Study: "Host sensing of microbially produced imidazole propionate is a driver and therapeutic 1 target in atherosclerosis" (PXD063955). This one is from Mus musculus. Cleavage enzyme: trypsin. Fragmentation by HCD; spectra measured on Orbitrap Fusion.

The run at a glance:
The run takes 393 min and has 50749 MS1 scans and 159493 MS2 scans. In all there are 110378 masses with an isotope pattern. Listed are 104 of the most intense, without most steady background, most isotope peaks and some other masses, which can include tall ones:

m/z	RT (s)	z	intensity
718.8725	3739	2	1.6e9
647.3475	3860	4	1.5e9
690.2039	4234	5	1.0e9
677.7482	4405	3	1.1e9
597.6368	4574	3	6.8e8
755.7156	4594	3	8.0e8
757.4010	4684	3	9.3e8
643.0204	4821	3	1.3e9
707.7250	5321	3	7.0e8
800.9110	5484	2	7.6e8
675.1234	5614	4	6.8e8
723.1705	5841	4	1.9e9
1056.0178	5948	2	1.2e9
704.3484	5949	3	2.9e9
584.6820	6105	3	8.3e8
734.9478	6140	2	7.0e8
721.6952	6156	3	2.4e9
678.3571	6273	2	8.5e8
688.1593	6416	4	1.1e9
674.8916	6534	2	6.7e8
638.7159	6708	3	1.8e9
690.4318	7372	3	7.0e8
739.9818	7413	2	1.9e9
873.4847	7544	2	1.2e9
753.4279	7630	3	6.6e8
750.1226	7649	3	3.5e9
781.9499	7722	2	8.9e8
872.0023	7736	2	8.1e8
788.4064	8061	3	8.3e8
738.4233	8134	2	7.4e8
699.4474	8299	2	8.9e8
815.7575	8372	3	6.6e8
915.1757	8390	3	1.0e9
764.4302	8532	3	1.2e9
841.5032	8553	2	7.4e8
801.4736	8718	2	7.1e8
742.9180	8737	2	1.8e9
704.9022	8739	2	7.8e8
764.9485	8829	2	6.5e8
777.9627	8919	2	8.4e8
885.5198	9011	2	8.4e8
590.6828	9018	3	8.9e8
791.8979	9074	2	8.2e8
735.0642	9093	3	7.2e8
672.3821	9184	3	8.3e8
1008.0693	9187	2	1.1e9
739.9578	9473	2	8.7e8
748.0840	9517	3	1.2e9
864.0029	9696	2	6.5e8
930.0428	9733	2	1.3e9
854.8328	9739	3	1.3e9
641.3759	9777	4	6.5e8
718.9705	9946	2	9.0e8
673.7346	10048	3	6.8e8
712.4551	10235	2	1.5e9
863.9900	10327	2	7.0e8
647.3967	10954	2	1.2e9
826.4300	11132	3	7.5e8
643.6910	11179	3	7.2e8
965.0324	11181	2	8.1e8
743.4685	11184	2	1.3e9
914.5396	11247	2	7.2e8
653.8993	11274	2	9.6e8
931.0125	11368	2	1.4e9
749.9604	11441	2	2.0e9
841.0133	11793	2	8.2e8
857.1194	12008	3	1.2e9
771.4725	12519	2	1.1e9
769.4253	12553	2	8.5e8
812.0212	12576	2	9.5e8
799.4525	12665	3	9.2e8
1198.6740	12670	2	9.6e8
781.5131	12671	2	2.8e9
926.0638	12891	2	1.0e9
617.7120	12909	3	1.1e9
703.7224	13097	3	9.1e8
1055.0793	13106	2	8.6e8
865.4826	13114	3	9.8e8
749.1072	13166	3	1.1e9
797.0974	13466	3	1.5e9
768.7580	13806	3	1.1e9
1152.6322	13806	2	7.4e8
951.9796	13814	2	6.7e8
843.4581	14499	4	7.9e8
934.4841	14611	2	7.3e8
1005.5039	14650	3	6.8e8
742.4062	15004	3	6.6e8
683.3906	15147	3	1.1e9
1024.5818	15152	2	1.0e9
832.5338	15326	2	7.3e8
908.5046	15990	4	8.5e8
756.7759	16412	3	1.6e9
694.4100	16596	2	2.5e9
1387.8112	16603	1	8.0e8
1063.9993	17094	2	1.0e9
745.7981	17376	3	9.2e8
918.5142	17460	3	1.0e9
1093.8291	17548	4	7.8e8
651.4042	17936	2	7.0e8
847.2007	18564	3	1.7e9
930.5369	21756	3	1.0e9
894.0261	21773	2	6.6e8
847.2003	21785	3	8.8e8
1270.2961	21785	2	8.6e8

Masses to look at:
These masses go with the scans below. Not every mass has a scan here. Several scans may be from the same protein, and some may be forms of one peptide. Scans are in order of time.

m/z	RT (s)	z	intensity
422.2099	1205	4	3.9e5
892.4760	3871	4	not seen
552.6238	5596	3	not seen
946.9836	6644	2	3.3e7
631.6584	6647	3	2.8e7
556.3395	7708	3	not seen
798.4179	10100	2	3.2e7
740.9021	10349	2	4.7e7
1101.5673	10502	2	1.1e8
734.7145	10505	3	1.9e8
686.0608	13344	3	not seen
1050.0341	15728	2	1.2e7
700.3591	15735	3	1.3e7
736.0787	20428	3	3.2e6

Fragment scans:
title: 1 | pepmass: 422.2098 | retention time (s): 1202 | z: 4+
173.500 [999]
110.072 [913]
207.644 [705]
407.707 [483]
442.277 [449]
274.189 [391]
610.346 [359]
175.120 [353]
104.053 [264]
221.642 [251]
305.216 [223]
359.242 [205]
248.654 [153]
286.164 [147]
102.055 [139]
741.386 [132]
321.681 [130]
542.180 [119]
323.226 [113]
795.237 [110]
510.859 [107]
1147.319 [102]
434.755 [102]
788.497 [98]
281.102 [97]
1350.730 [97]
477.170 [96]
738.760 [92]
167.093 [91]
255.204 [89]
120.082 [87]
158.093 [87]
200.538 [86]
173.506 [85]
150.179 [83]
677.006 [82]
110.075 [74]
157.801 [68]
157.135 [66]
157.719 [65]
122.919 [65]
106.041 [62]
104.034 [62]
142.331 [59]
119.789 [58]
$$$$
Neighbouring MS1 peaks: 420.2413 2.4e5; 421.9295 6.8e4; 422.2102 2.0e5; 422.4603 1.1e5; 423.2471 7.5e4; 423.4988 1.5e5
ID: (tmtpro)-HEAGDMMGGHAIR (99%)
From: Cathepsin B (Ctsb, P10605)
Identified fragments: 102.06 is immonium E | 104.05 is immonium M | 110.07 is immonium H | 158.09 is y1-NH3 | 175.12 is y1 | 221.64 is b1^2 | 248.65 is y4^2 | 286.16 is b2^2 | 305.22 is cleaved tag | 321.68 is b3^2 | 359.24 is y3 | 407.71 is b5^2 | 442.28 is b1 | 610.35 is y6 | 741.39 is y7

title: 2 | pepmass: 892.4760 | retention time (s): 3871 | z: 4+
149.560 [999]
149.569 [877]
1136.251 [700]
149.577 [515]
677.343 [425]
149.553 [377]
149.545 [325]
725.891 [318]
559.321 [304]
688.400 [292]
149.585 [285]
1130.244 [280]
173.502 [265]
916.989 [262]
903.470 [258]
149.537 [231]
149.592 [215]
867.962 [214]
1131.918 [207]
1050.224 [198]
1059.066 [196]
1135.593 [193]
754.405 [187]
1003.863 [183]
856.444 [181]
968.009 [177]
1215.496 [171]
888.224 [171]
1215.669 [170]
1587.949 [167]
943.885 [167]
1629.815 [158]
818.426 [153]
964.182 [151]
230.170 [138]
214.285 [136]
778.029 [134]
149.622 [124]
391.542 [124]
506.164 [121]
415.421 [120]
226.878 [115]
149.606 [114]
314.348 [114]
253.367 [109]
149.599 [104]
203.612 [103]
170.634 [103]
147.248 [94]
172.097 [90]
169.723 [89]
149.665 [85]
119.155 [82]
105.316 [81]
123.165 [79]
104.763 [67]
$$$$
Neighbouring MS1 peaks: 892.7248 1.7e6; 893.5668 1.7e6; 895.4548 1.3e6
ID: (tmtpro)-DQEPEK(tmtpro)DGQVAQEETGPEK(tmtpro)PSVTR (90%)
From: Cell death regulator Aven (Aven, Q9D9K3)
Identified fragments: 559.32 is y5 | 677.34 is b3 | 688.40 is y10^2 | 725.89 is b7^2 | 754.41 is b8^2 | 818.43 is b9^2 | 867.96 is b10^2 | 888.22 is precursor-NH3^4 | 903.47 is b11^2 | 916.99 is y14^2 | 964.18 is y21^3 | 1059.07 is y17^2

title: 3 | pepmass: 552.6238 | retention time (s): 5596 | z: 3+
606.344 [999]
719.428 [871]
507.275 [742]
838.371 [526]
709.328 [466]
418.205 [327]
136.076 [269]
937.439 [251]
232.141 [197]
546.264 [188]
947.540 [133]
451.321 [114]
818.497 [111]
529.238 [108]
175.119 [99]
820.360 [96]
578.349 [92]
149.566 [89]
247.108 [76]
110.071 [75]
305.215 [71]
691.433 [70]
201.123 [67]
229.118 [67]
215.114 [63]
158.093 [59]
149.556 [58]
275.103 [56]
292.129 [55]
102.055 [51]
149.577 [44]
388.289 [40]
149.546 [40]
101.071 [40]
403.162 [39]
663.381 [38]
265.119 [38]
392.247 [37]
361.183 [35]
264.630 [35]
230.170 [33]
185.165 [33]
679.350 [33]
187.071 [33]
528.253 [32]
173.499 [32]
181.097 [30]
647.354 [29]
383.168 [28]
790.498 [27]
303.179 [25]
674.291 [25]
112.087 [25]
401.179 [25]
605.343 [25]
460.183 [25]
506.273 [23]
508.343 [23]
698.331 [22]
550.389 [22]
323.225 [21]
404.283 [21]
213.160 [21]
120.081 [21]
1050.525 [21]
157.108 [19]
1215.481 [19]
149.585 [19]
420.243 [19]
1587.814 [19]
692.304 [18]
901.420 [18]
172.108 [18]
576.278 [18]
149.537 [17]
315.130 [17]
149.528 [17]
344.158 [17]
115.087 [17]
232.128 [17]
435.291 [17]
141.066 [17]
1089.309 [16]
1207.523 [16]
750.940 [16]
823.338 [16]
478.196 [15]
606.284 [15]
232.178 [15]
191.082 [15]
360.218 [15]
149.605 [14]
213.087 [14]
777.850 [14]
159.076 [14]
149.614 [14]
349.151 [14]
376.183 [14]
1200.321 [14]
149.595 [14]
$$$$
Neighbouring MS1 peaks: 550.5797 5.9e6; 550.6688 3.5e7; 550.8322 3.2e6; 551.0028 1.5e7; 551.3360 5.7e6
ID: (tmtpro)-SDVLVEYQGEGR (99%)
From: N-acetylglucosamine-6-sulfatase (Gns, Q8BFR4)
Identified fragments: 101.07 is immonium Q | 102.06 is immonium E | 112.09 is immonium R-NH3 | 136.08 is immonium Y | 157.11 is y1-H2O | 158.09 is y1-NH3 | 159.08 is internal-GE-CO | 175.12 is y1 | 181.10 is y3^2 | 185.17 is internal-VL-CO | 187.07 is internal-GE | 201.12 is internal-VE-CO | 213.16 is internal-VL | 215.11 is y2-NH3 | 229.12 is internal-VE | 232.14 is y2 | 264.63 is y5-H2O^2 | 265.12 is y5-NH3^2 | 292.13 is internal-YQ | 305.22 is cleaved tag | 315.13 is internal-QGE | 344.16 is y3-NH3 | 349.15 is internal-YQG | 361.18 is y3 | 392.25 is b1 | 401.18 is y4-NH3 | 418.21 is y4 | 478.20 is internal-EYQG | 507.28 is b2 | 528.25 is y5-H2O | 529.24 is y5-NH3 | 546.26 is y5 | 578.35 is a3 | 606.34 is b3 | 691.43 is a4 | 692.30 is y6-NH3 | 709.33 is y6 | 719.43 is b4 | 790.50 is a5 | 818.50 is b5 | 820.36 is y7-H2O | 838.37 is y7 | 937.44 is y8 | 947.54 is b6 | 1050.53 is y9

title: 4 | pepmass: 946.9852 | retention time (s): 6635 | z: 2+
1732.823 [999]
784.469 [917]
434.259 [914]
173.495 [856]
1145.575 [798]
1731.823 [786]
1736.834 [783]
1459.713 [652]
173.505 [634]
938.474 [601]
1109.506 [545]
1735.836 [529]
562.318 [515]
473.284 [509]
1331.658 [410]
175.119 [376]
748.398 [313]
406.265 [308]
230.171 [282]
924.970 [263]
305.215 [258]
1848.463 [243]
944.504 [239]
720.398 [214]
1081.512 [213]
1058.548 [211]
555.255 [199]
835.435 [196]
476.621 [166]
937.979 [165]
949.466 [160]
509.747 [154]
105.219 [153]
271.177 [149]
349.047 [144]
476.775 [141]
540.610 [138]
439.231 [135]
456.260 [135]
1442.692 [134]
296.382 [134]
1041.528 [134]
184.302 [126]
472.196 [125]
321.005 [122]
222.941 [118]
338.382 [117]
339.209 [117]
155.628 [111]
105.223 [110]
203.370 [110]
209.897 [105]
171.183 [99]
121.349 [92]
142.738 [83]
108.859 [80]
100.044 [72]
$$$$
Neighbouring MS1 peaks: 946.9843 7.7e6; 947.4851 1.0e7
ID: (tmtpro)-EQWSNC(cam)PTIGQIR (99%)
From: Cathepsin B (Ctsb, P10605)
Identified fragments: 175.12 is y1 | 271.18 is y2-NH3 | 305.22 is cleaved tag | 406.27 is a1 | 434.26 is b1 | 456.26 is y4-NH3 | 473.28 is y4 | 562.32 is b2 | 720.40 is a3 | 748.40 is b3 | 784.47 is y7 | 835.44 is b4 | 937.98 is precursor-H2O^2 | 938.47 is precursor-NH3^2 | 944.50 is y8 | 949.47 is b5 | 1041.53 is y9-NH3 | 1058.55 is y9 | 1081.51 is a6 | 1109.51 is b6 | 1145.58 is y10 | 1331.66 is y11 | 1442.69 is y12-NH3 | 1459.71 is y12

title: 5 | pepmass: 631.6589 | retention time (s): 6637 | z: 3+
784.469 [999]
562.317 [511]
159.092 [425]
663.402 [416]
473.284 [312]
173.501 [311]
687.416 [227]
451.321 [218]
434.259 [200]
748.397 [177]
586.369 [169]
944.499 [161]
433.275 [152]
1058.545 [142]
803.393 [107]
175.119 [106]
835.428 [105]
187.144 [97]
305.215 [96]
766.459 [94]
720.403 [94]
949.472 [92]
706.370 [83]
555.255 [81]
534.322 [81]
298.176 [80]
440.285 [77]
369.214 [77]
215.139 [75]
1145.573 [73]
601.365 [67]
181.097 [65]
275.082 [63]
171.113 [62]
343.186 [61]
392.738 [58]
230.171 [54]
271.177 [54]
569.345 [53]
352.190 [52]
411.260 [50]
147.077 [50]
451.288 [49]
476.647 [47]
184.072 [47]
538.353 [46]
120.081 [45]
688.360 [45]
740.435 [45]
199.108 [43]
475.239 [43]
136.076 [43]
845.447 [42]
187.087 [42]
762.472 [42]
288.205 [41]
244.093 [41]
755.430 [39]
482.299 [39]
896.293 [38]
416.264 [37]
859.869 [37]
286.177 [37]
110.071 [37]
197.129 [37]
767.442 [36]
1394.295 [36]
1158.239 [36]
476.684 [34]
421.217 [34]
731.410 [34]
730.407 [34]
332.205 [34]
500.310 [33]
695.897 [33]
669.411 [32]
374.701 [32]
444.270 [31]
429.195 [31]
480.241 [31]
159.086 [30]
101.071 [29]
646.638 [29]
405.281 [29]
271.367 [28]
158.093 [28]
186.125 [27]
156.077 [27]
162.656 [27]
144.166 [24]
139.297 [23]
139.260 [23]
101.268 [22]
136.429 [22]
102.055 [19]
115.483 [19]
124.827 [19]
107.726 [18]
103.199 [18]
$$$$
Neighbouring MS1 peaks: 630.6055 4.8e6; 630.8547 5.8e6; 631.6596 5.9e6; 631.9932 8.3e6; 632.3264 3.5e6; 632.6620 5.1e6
Same neutral mass as scan 4, at another charge and at about the same time. Recurring here: scan 4's b4, b5, y1, y4, y7, y8, y9 and y10.
ID: (tmtpro)-EQWSNC(cam)PTIGQIR (99%)
From: Cathepsin B (Ctsb, P10605)
Identified fragments: 101.07 is immonium Q | 102.06 is immonium E | 158.09 is y1-NH3 | 159.09 is immonium W | 171.11 is internal-IG | 175.12 is y1 | 181.10 is internal-PT-H2O | 187.14 is internal-TI-CO | 197.13 is internal-TI-H2O | 199.11 is internal-PT | 215.14 is internal-TI | 271.18 is y2-NH3 | 275.08 is internal-NC(cam) | 288.21 is y2 | 305.22 is cleaved tag | 369.21 is internal-PTIG | 392.74 is y7^2 | 416.26 is y3 | 434.26 is b1 | 473.28 is y4 | 534.32 is a2 | 562.32 is b2 | 569.35 is y5-NH3 | 586.37 is y5 | 669.41 is y6-H2O | 687.42 is y6 | 720.40 is a3 | 748.40 is b3 | 766.46 is y7-H2O | 767.44 is y7-NH3 | 784.47 is y7 | 835.43 is b4 | 944.50 is y8 | 949.47 is b5 | 1058.55 is y9 | 1145.57 is y10

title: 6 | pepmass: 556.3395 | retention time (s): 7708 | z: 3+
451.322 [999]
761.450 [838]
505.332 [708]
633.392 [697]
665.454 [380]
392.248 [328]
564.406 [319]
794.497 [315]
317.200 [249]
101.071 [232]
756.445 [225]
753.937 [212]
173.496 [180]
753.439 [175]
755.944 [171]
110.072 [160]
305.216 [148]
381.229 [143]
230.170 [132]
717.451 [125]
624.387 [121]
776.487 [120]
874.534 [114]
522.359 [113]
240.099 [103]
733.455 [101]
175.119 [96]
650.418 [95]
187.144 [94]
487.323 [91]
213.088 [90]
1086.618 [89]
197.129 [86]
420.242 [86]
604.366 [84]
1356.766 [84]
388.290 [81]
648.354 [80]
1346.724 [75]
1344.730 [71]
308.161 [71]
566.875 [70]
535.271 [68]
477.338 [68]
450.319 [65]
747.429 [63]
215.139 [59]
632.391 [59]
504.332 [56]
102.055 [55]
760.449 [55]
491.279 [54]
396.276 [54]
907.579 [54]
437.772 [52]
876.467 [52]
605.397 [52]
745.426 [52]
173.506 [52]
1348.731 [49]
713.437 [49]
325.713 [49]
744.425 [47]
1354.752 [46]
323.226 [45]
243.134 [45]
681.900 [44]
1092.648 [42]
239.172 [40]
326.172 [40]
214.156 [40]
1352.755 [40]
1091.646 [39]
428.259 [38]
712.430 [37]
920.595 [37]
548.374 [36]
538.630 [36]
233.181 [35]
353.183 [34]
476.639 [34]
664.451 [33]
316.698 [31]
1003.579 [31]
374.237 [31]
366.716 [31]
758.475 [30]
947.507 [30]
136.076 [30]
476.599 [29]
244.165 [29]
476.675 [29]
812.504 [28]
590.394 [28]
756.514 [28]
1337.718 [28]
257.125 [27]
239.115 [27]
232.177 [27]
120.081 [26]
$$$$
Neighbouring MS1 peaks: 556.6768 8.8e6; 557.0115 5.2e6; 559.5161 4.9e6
ID: (tmtpro)-N(deam)DLVEALK(tmtpro)R (65%)
From: Isoform 2 of F-actin-capping protein subunit beta (Capzb, P47757-2) (or a close relative), if the peptide is right
Identified fragments: 102.06 is immonium E | 175.12 is y1 | 305.22 is cleaved tag | 392.25 is a1 | 396.28 is y4^2 | 420.24 is b1 | 535.27 is b2 | 566.88 is y7^2 | 590.39 is y2-NH3 | 624.39 is y8^2 | 648.35 is b3 | 747.43 is b4 | 876.47 is b5 | 920.60 is y5 | 947.51 is b6

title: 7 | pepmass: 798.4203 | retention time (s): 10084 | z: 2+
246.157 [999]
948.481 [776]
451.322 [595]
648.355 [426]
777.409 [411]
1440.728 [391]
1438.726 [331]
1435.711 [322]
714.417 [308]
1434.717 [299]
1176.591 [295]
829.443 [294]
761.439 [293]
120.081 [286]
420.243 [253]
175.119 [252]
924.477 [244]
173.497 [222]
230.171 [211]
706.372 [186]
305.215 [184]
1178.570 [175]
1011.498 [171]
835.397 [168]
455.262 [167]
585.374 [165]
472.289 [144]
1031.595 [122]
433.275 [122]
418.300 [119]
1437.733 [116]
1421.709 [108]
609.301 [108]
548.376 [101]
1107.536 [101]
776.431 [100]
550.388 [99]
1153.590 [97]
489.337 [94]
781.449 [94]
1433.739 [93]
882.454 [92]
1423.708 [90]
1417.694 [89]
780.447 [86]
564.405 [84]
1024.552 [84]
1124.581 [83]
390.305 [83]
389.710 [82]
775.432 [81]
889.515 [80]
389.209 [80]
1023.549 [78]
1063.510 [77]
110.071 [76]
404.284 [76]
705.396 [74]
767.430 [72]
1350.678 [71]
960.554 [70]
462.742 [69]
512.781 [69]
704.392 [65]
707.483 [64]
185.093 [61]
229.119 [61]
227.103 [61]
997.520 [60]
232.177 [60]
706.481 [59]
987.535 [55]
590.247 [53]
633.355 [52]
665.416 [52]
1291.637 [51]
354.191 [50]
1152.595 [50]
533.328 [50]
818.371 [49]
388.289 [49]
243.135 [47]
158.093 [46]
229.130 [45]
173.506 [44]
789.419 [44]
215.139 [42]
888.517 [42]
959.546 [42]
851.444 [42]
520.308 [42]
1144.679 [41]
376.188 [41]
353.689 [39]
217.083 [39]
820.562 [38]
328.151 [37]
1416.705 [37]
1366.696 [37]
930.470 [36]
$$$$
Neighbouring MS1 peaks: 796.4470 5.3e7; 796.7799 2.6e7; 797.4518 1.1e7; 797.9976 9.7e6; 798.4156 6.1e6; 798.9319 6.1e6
ID: (tmtpro)-DIDLPETFDAR (90%)
From: Cathepsin B (Ctsb, P10605)
Identified fragments: 120.08 is immonium F | 158.09 is y1-NH3 | 175.12 is y1 | 229.13 is y2-NH3 | 246.16 is y2 | 305.22 is cleaved tag | 328.15 is internal-PET | 420.24 is b1 | 533.33 is b2 | 590.25 is internal-PETFD | 609.30 is y5 | 648.36 is b3 | 761.44 is b4 | 789.42 is precursor-H2O^2 | 818.37 is y7-NH3 | 835.40 is y7 | 930.47 is y8-H2O | 948.48 is y8 | 959.55 is a6 | 987.54 is b6 | 1063.51 is y9 | 1176.59 is y10 | 1350.68 is b9 | 1421.71 is b10

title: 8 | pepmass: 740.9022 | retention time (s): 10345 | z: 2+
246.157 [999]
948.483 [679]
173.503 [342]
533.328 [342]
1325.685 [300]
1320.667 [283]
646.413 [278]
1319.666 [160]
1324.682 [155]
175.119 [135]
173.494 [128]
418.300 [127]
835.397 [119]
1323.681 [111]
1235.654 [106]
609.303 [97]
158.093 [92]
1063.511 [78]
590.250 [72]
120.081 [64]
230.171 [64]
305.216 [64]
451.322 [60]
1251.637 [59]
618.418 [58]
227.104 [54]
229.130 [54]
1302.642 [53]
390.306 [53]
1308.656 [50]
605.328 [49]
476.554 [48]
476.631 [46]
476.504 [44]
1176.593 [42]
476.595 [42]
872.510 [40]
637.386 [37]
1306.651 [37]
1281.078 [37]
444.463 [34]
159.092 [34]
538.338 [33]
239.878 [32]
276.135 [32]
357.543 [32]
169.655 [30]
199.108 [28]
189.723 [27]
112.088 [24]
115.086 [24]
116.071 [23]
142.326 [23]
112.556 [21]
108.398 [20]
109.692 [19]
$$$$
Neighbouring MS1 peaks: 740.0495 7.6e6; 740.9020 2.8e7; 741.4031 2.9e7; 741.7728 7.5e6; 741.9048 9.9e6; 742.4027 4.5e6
Compared with scan 7, the neutral mass is about 115.04 Da lighter. The peaks in common include that scan's y1, y2, y5, y7, y8 and y9. Shifted by that mass: that scan's b2 to 418.30 (b1 here), b3 to 533.33 (b2 here), b4 to 646.41 (b3 here), b6 to 872.51 (b5 here), b9 to 1235.65 (b8 here).
ID: (tmtpro)-IDLPETFDAR (99%)
From: Cathepsin B (Ctsb, P10605)
Identified fragments: 112.09 is immonium R-NH3 | 120.08 is immonium F | 158.09 is y1-NH3 | 175.12 is y1 | 199.11 is internal-PE-CO | 227.10 is internal-PE | 229.13 is y2-NH3 | 246.16 is y2 | 305.22 is cleaved tag | 390.31 is a1 | 418.30 is b1 | 533.33 is b2 | 590.25 is internal-PETFD | 609.30 is y5 | 618.42 is a3 | 646.41 is b3 | 835.40 is y7 | 872.51 is b5 | 948.48 is y8 | 1063.51 is y9 | 1235.65 is b8

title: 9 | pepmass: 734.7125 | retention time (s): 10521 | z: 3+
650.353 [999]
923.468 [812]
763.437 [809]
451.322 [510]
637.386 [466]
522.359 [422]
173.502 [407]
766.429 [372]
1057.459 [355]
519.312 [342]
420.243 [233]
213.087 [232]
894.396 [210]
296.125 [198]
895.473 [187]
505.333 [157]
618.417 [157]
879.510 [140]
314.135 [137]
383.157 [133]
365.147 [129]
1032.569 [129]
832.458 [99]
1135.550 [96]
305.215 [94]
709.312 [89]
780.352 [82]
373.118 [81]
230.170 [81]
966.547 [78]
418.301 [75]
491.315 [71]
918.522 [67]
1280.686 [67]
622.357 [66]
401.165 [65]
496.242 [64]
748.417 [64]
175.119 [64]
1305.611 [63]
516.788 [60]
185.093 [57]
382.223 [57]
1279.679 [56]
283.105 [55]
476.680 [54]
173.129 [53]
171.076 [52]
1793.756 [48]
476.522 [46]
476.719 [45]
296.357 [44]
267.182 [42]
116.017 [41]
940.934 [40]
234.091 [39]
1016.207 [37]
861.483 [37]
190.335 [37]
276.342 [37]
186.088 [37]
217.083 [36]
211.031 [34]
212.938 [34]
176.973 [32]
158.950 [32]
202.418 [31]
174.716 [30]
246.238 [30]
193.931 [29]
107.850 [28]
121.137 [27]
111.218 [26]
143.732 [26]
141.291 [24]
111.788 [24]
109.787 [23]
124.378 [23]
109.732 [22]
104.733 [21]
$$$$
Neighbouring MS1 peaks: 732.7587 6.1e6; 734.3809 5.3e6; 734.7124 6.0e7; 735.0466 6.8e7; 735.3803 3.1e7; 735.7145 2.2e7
ID: (tmtpro)-DVMIC(cam)PDTSLEDAK(tmtpro) (99%)
From: Parkinson disease protein 7 homolog (Park7, Q99LX0)
Identified fragments: 185.09 is internal-PD-CO | 213.09 is internal-PD | 217.08 is internal-DT | 296.13 is internal-PDT-H2O | 305.22 is cleaved tag | 314.14 is internal-PDT | 373.12 is internal-C(cam)PD | 401.17 is internal-PDTS | 420.24 is b1 | 451.32 is y1 | 491.32 is a2 | 505.33 is y2-NH3 | 519.31 is b2 | 522.36 is y2 | 622.36 is a3 | 637.39 is y3 | 650.35 is b3 | 748.42 is y4-H2O | 763.44 is b4 | 766.43 is y4 | 879.51 is y5 | 895.47 is a5 | 923.47 is b5 | 966.55 is y6 | 1135.55 is b7 | 1279.68 is y9 | 1280.69 is y9 iso1 | 1305.61 is b9-H2O
Probably mixed in: (tmtpro)-LSLDGQNIYNAC(cam)C(cam)TLR, charge 3, m/z 734.70; its peaks: 175.12 is y1 | 618.42 is b3 | 709.31 is y5 | 780.35 is y6 | 894.40 is y7 | 918.52 is b6 | 1032.57 is b7 | 1057.46 is y8

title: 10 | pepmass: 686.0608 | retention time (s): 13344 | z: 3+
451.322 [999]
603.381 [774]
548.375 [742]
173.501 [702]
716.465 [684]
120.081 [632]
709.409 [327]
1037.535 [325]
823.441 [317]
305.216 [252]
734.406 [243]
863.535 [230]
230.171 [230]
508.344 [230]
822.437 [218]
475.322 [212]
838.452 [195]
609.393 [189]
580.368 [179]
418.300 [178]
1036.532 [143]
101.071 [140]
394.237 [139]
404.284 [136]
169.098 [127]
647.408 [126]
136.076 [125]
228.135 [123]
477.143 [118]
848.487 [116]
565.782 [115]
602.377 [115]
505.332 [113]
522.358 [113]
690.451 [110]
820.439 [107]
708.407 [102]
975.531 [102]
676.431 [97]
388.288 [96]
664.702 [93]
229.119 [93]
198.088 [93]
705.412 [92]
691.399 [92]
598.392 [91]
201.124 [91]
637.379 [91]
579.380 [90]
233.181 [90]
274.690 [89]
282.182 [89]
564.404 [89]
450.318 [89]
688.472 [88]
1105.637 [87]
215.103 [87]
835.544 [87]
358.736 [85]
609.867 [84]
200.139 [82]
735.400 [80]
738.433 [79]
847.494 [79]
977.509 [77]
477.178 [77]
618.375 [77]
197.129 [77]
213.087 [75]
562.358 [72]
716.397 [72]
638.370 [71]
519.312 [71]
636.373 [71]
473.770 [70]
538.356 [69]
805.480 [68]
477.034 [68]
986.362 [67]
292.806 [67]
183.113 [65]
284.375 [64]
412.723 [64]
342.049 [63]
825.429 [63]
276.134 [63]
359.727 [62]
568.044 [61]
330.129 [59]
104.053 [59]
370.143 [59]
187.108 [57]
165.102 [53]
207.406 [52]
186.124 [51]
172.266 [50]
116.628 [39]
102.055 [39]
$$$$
ID: (tmtpro)-GIQIFQNLEEEK(tmtpro) (90%)
From: FERM domain-containing protein 6 (Frmd6, Q8C0V9)
Identified fragments: 101.07 is immonium Q | 102.06 is immonium E | 120.08 is immonium F | 305.22 is cleaved tag | 451.32 is y1 | 475.32 is b2 | 562.36 is y2-H2O | 580.37 is y2 | 603.38 is b3 | 688.47 is a4 | 691.40 is y3-H2O | 709.41 is y3 | 716.47 is b4 | 820.44 is y4-H2O | 835.54 is a5 | 838.45 is y4 | 863.54 is b5 | 1105.64 is b7
Probably mixed in: (tmtpro)-ISMADVDLNVAAPK(tmtpro), charge 3, m/z 684.73; its peaks: 505.33 is b2 | 548.38 is y2 | 636.37 is b3 | 690.45 is y4 | 822.44 is b5 | 1036.53 is b7

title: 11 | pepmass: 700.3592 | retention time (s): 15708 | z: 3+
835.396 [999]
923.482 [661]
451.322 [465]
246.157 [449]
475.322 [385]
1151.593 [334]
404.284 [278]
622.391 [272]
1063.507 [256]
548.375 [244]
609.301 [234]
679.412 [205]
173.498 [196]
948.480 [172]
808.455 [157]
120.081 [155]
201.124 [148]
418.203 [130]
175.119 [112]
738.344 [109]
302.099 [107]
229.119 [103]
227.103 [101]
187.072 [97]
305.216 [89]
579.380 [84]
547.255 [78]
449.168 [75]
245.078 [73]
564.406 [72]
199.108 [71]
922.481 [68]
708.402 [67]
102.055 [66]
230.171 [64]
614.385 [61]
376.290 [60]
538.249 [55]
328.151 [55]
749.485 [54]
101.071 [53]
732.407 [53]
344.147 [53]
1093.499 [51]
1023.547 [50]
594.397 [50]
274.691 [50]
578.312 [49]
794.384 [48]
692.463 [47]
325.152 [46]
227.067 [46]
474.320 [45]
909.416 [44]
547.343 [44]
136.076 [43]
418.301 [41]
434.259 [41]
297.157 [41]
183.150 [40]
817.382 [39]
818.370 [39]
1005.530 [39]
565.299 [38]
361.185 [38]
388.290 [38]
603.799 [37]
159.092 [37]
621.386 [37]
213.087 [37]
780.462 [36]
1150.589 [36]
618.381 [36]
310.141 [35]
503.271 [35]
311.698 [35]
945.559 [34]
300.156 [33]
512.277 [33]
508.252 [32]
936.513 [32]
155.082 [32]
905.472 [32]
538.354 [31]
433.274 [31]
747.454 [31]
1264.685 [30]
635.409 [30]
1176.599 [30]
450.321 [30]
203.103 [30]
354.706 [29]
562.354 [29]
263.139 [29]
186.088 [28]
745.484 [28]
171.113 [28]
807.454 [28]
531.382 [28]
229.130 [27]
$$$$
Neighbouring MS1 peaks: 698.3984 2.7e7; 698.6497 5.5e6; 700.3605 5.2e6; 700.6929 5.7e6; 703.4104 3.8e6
Relative to scan 7, the neutral mass is about 503.23 Da heavier. The peaks in common include scan 7's y1, y2, y5, y7, y8, y9 and y10. Shifted by that mass: that scan's b1 to 923.48 (b6 here), b3 to 1151.59 (b8 here), b4 to 1264.69 (b9 here).
ID: (tmtpro)-VAFGEDIDLPETFDAR (99%)
From: Cathepsin B (Ctsb, P10605)
Identified fragments: 102.06 is immonium E | 120.08 is immonium F | 175.12 is y1 | 187.07 is internal-GE | 199.11 is internal-PE-CO | 201.12 is internal-DI-CO | 227.07 is internal-ED-H2O | 227.10 is internal-PE | 229.12 is internal-DI | 229.13 is y2-NH3 | 245.08 is internal-ED | 246.16 is y2 | 302.10 is internal-GED | 305.22 is cleaved tag | 310.14 is internal-PET-H2O | 328.15 is internal-PET | 344.15 is internal-DID | 361.19 is y3 | 376.29 is a1 | 404.28 is b1 | 418.20 is y7^2 | 449.17 is internal-FGED | 475.32 is b2 | 508.25 is y4 | 594.40 is a3 | 609.30 is y5 | 622.39 is b3 | 679.41 is b4 | 738.34 is y6 | 780.46 is a5 | 808.46 is b5 | 817.38 is y7-H2O | 818.37 is y7-NH3 | 835.40 is y7 | 905.47 is b6-H2O | 923.48 is b6 | 948.48 is y8 | 1063.51 is y9 | 1151.59 is b8 | 1176.60 is y10 | 1264.69 is b9

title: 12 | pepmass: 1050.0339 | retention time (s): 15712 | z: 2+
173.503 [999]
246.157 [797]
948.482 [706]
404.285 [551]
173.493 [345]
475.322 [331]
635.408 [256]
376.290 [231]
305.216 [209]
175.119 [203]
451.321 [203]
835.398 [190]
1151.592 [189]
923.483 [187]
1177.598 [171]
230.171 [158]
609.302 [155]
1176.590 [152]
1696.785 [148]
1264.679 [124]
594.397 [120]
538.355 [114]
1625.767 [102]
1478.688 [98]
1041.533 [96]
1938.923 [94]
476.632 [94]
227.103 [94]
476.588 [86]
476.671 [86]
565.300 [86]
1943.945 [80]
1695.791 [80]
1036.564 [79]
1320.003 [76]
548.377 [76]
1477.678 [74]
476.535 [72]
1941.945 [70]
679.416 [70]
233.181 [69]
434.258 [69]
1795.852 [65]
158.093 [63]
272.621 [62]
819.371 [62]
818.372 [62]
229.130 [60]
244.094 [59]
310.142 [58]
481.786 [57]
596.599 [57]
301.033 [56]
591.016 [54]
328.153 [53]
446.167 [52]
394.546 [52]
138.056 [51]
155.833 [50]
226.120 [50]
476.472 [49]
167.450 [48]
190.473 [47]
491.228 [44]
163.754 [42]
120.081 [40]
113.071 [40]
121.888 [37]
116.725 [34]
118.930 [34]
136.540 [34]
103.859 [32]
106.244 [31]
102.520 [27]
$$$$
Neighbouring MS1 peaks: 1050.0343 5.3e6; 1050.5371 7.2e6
Same neutral mass as scan 11, in a different charge state and at about the same time. Recurring here: that scan's b8, b9, y1, y2, y5, y7, y8 and y10.
ID: (tmtpro)-VAFGEDIDLPETFDAR (99%)
From: Cathepsin B (Ctsb, P10605)
Identified fragments: 120.08 is immonium F | 158.09 is y1-NH3 | 175.12 is y1 | 227.10 is internal-PE | 229.13 is y2-NH3 | 246.16 is y2 | 305.22 is cleaved tag | 310.14 is internal-PET-H2O | 328.15 is internal-PET | 376.29 is a1 | 404.29 is b1 | 475.32 is b2 | 491.23 is y4-NH3 | 594.40 is a3 | 609.30 is y5 | 679.42 is b4 | 818.37 is y7-NH3 | 819.37 is y7-NH3 iso1 | 835.40 is y7 | 923.48 is b6 | 948.48 is y8 | 1036.56 is b7 | 1041.53 is precursor-NH3^2 | 1151.59 is b8 | 1176.59 is y10 | 1177.60 is y10 iso1 | 1264.68 is b9 | 1477.68 is y13 | 1478.69 is y13 iso1 | 1695.79 is y15 | 1696.79 is y15 iso1

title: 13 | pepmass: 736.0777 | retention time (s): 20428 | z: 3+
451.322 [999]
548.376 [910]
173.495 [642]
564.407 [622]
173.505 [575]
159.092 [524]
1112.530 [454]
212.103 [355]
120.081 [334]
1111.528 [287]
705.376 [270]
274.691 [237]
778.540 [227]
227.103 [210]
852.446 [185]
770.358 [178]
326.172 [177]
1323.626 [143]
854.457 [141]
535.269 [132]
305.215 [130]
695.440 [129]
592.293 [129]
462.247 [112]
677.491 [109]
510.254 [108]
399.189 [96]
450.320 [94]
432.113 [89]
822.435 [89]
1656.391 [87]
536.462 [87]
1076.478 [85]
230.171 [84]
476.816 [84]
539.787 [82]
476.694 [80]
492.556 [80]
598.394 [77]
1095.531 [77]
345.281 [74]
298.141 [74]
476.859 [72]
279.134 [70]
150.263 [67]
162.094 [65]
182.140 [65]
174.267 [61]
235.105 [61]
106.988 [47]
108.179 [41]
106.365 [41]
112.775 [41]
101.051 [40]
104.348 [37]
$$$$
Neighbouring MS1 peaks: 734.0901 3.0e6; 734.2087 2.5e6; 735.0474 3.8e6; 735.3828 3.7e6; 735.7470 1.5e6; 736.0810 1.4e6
ID: no reliable match

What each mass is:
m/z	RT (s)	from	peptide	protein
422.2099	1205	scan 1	(tmtpro)-HEAGDMMGGHAIR	Ctsb
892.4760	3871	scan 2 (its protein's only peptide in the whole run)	(tmtpro)-DQEPEK(tmtpro)DGQVAQEETGPEK(tmtpro)PSVTR	Aven (rests on one peptide)
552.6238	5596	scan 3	(tmtpro)-SDVLVEYQGEGR	Gns
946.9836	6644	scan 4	(tmtpro)-EQWSNC(cam)PTIGQIR	Ctsb
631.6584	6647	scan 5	(tmtpro)-EQWSNC(cam)PTIGQIR	Ctsb
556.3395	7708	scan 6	(tmtpro)-N(deam)DLVEALK(tmtpro)R (uncertain)	Capzb (or a close relative), if the peptide is right
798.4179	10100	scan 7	(tmtpro)-DIDLPETFDAR	Ctsb
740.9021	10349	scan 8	(tmtpro)-IDLPETFDAR	Ctsb
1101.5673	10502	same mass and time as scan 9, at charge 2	(tmtpro)-DVMIC(cam)PDTSLEDAK(tmtpro)	Park7
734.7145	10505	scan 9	(tmtpro)-DVMIC(cam)PDTSLEDAK(tmtpro)	Park7
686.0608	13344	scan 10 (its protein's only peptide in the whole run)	(tmtpro)-GIQIFQNLEEEK(tmtpro)	Frmd6 (rests on one peptide)
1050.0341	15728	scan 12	(tmtpro)-VAFGEDIDLPETFDAR	Ctsb
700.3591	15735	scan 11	(tmtpro)-VAFGEDIDLPETFDAR	Ctsb
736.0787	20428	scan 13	unlabelled	-

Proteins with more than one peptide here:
- Scans 1, 4, 5, 7, 8, 11 and 12: 5 peptides of Cathepsin B (Ctsb, P10605). These scans cover residues 72-100 and 269-281 of its 339 residues.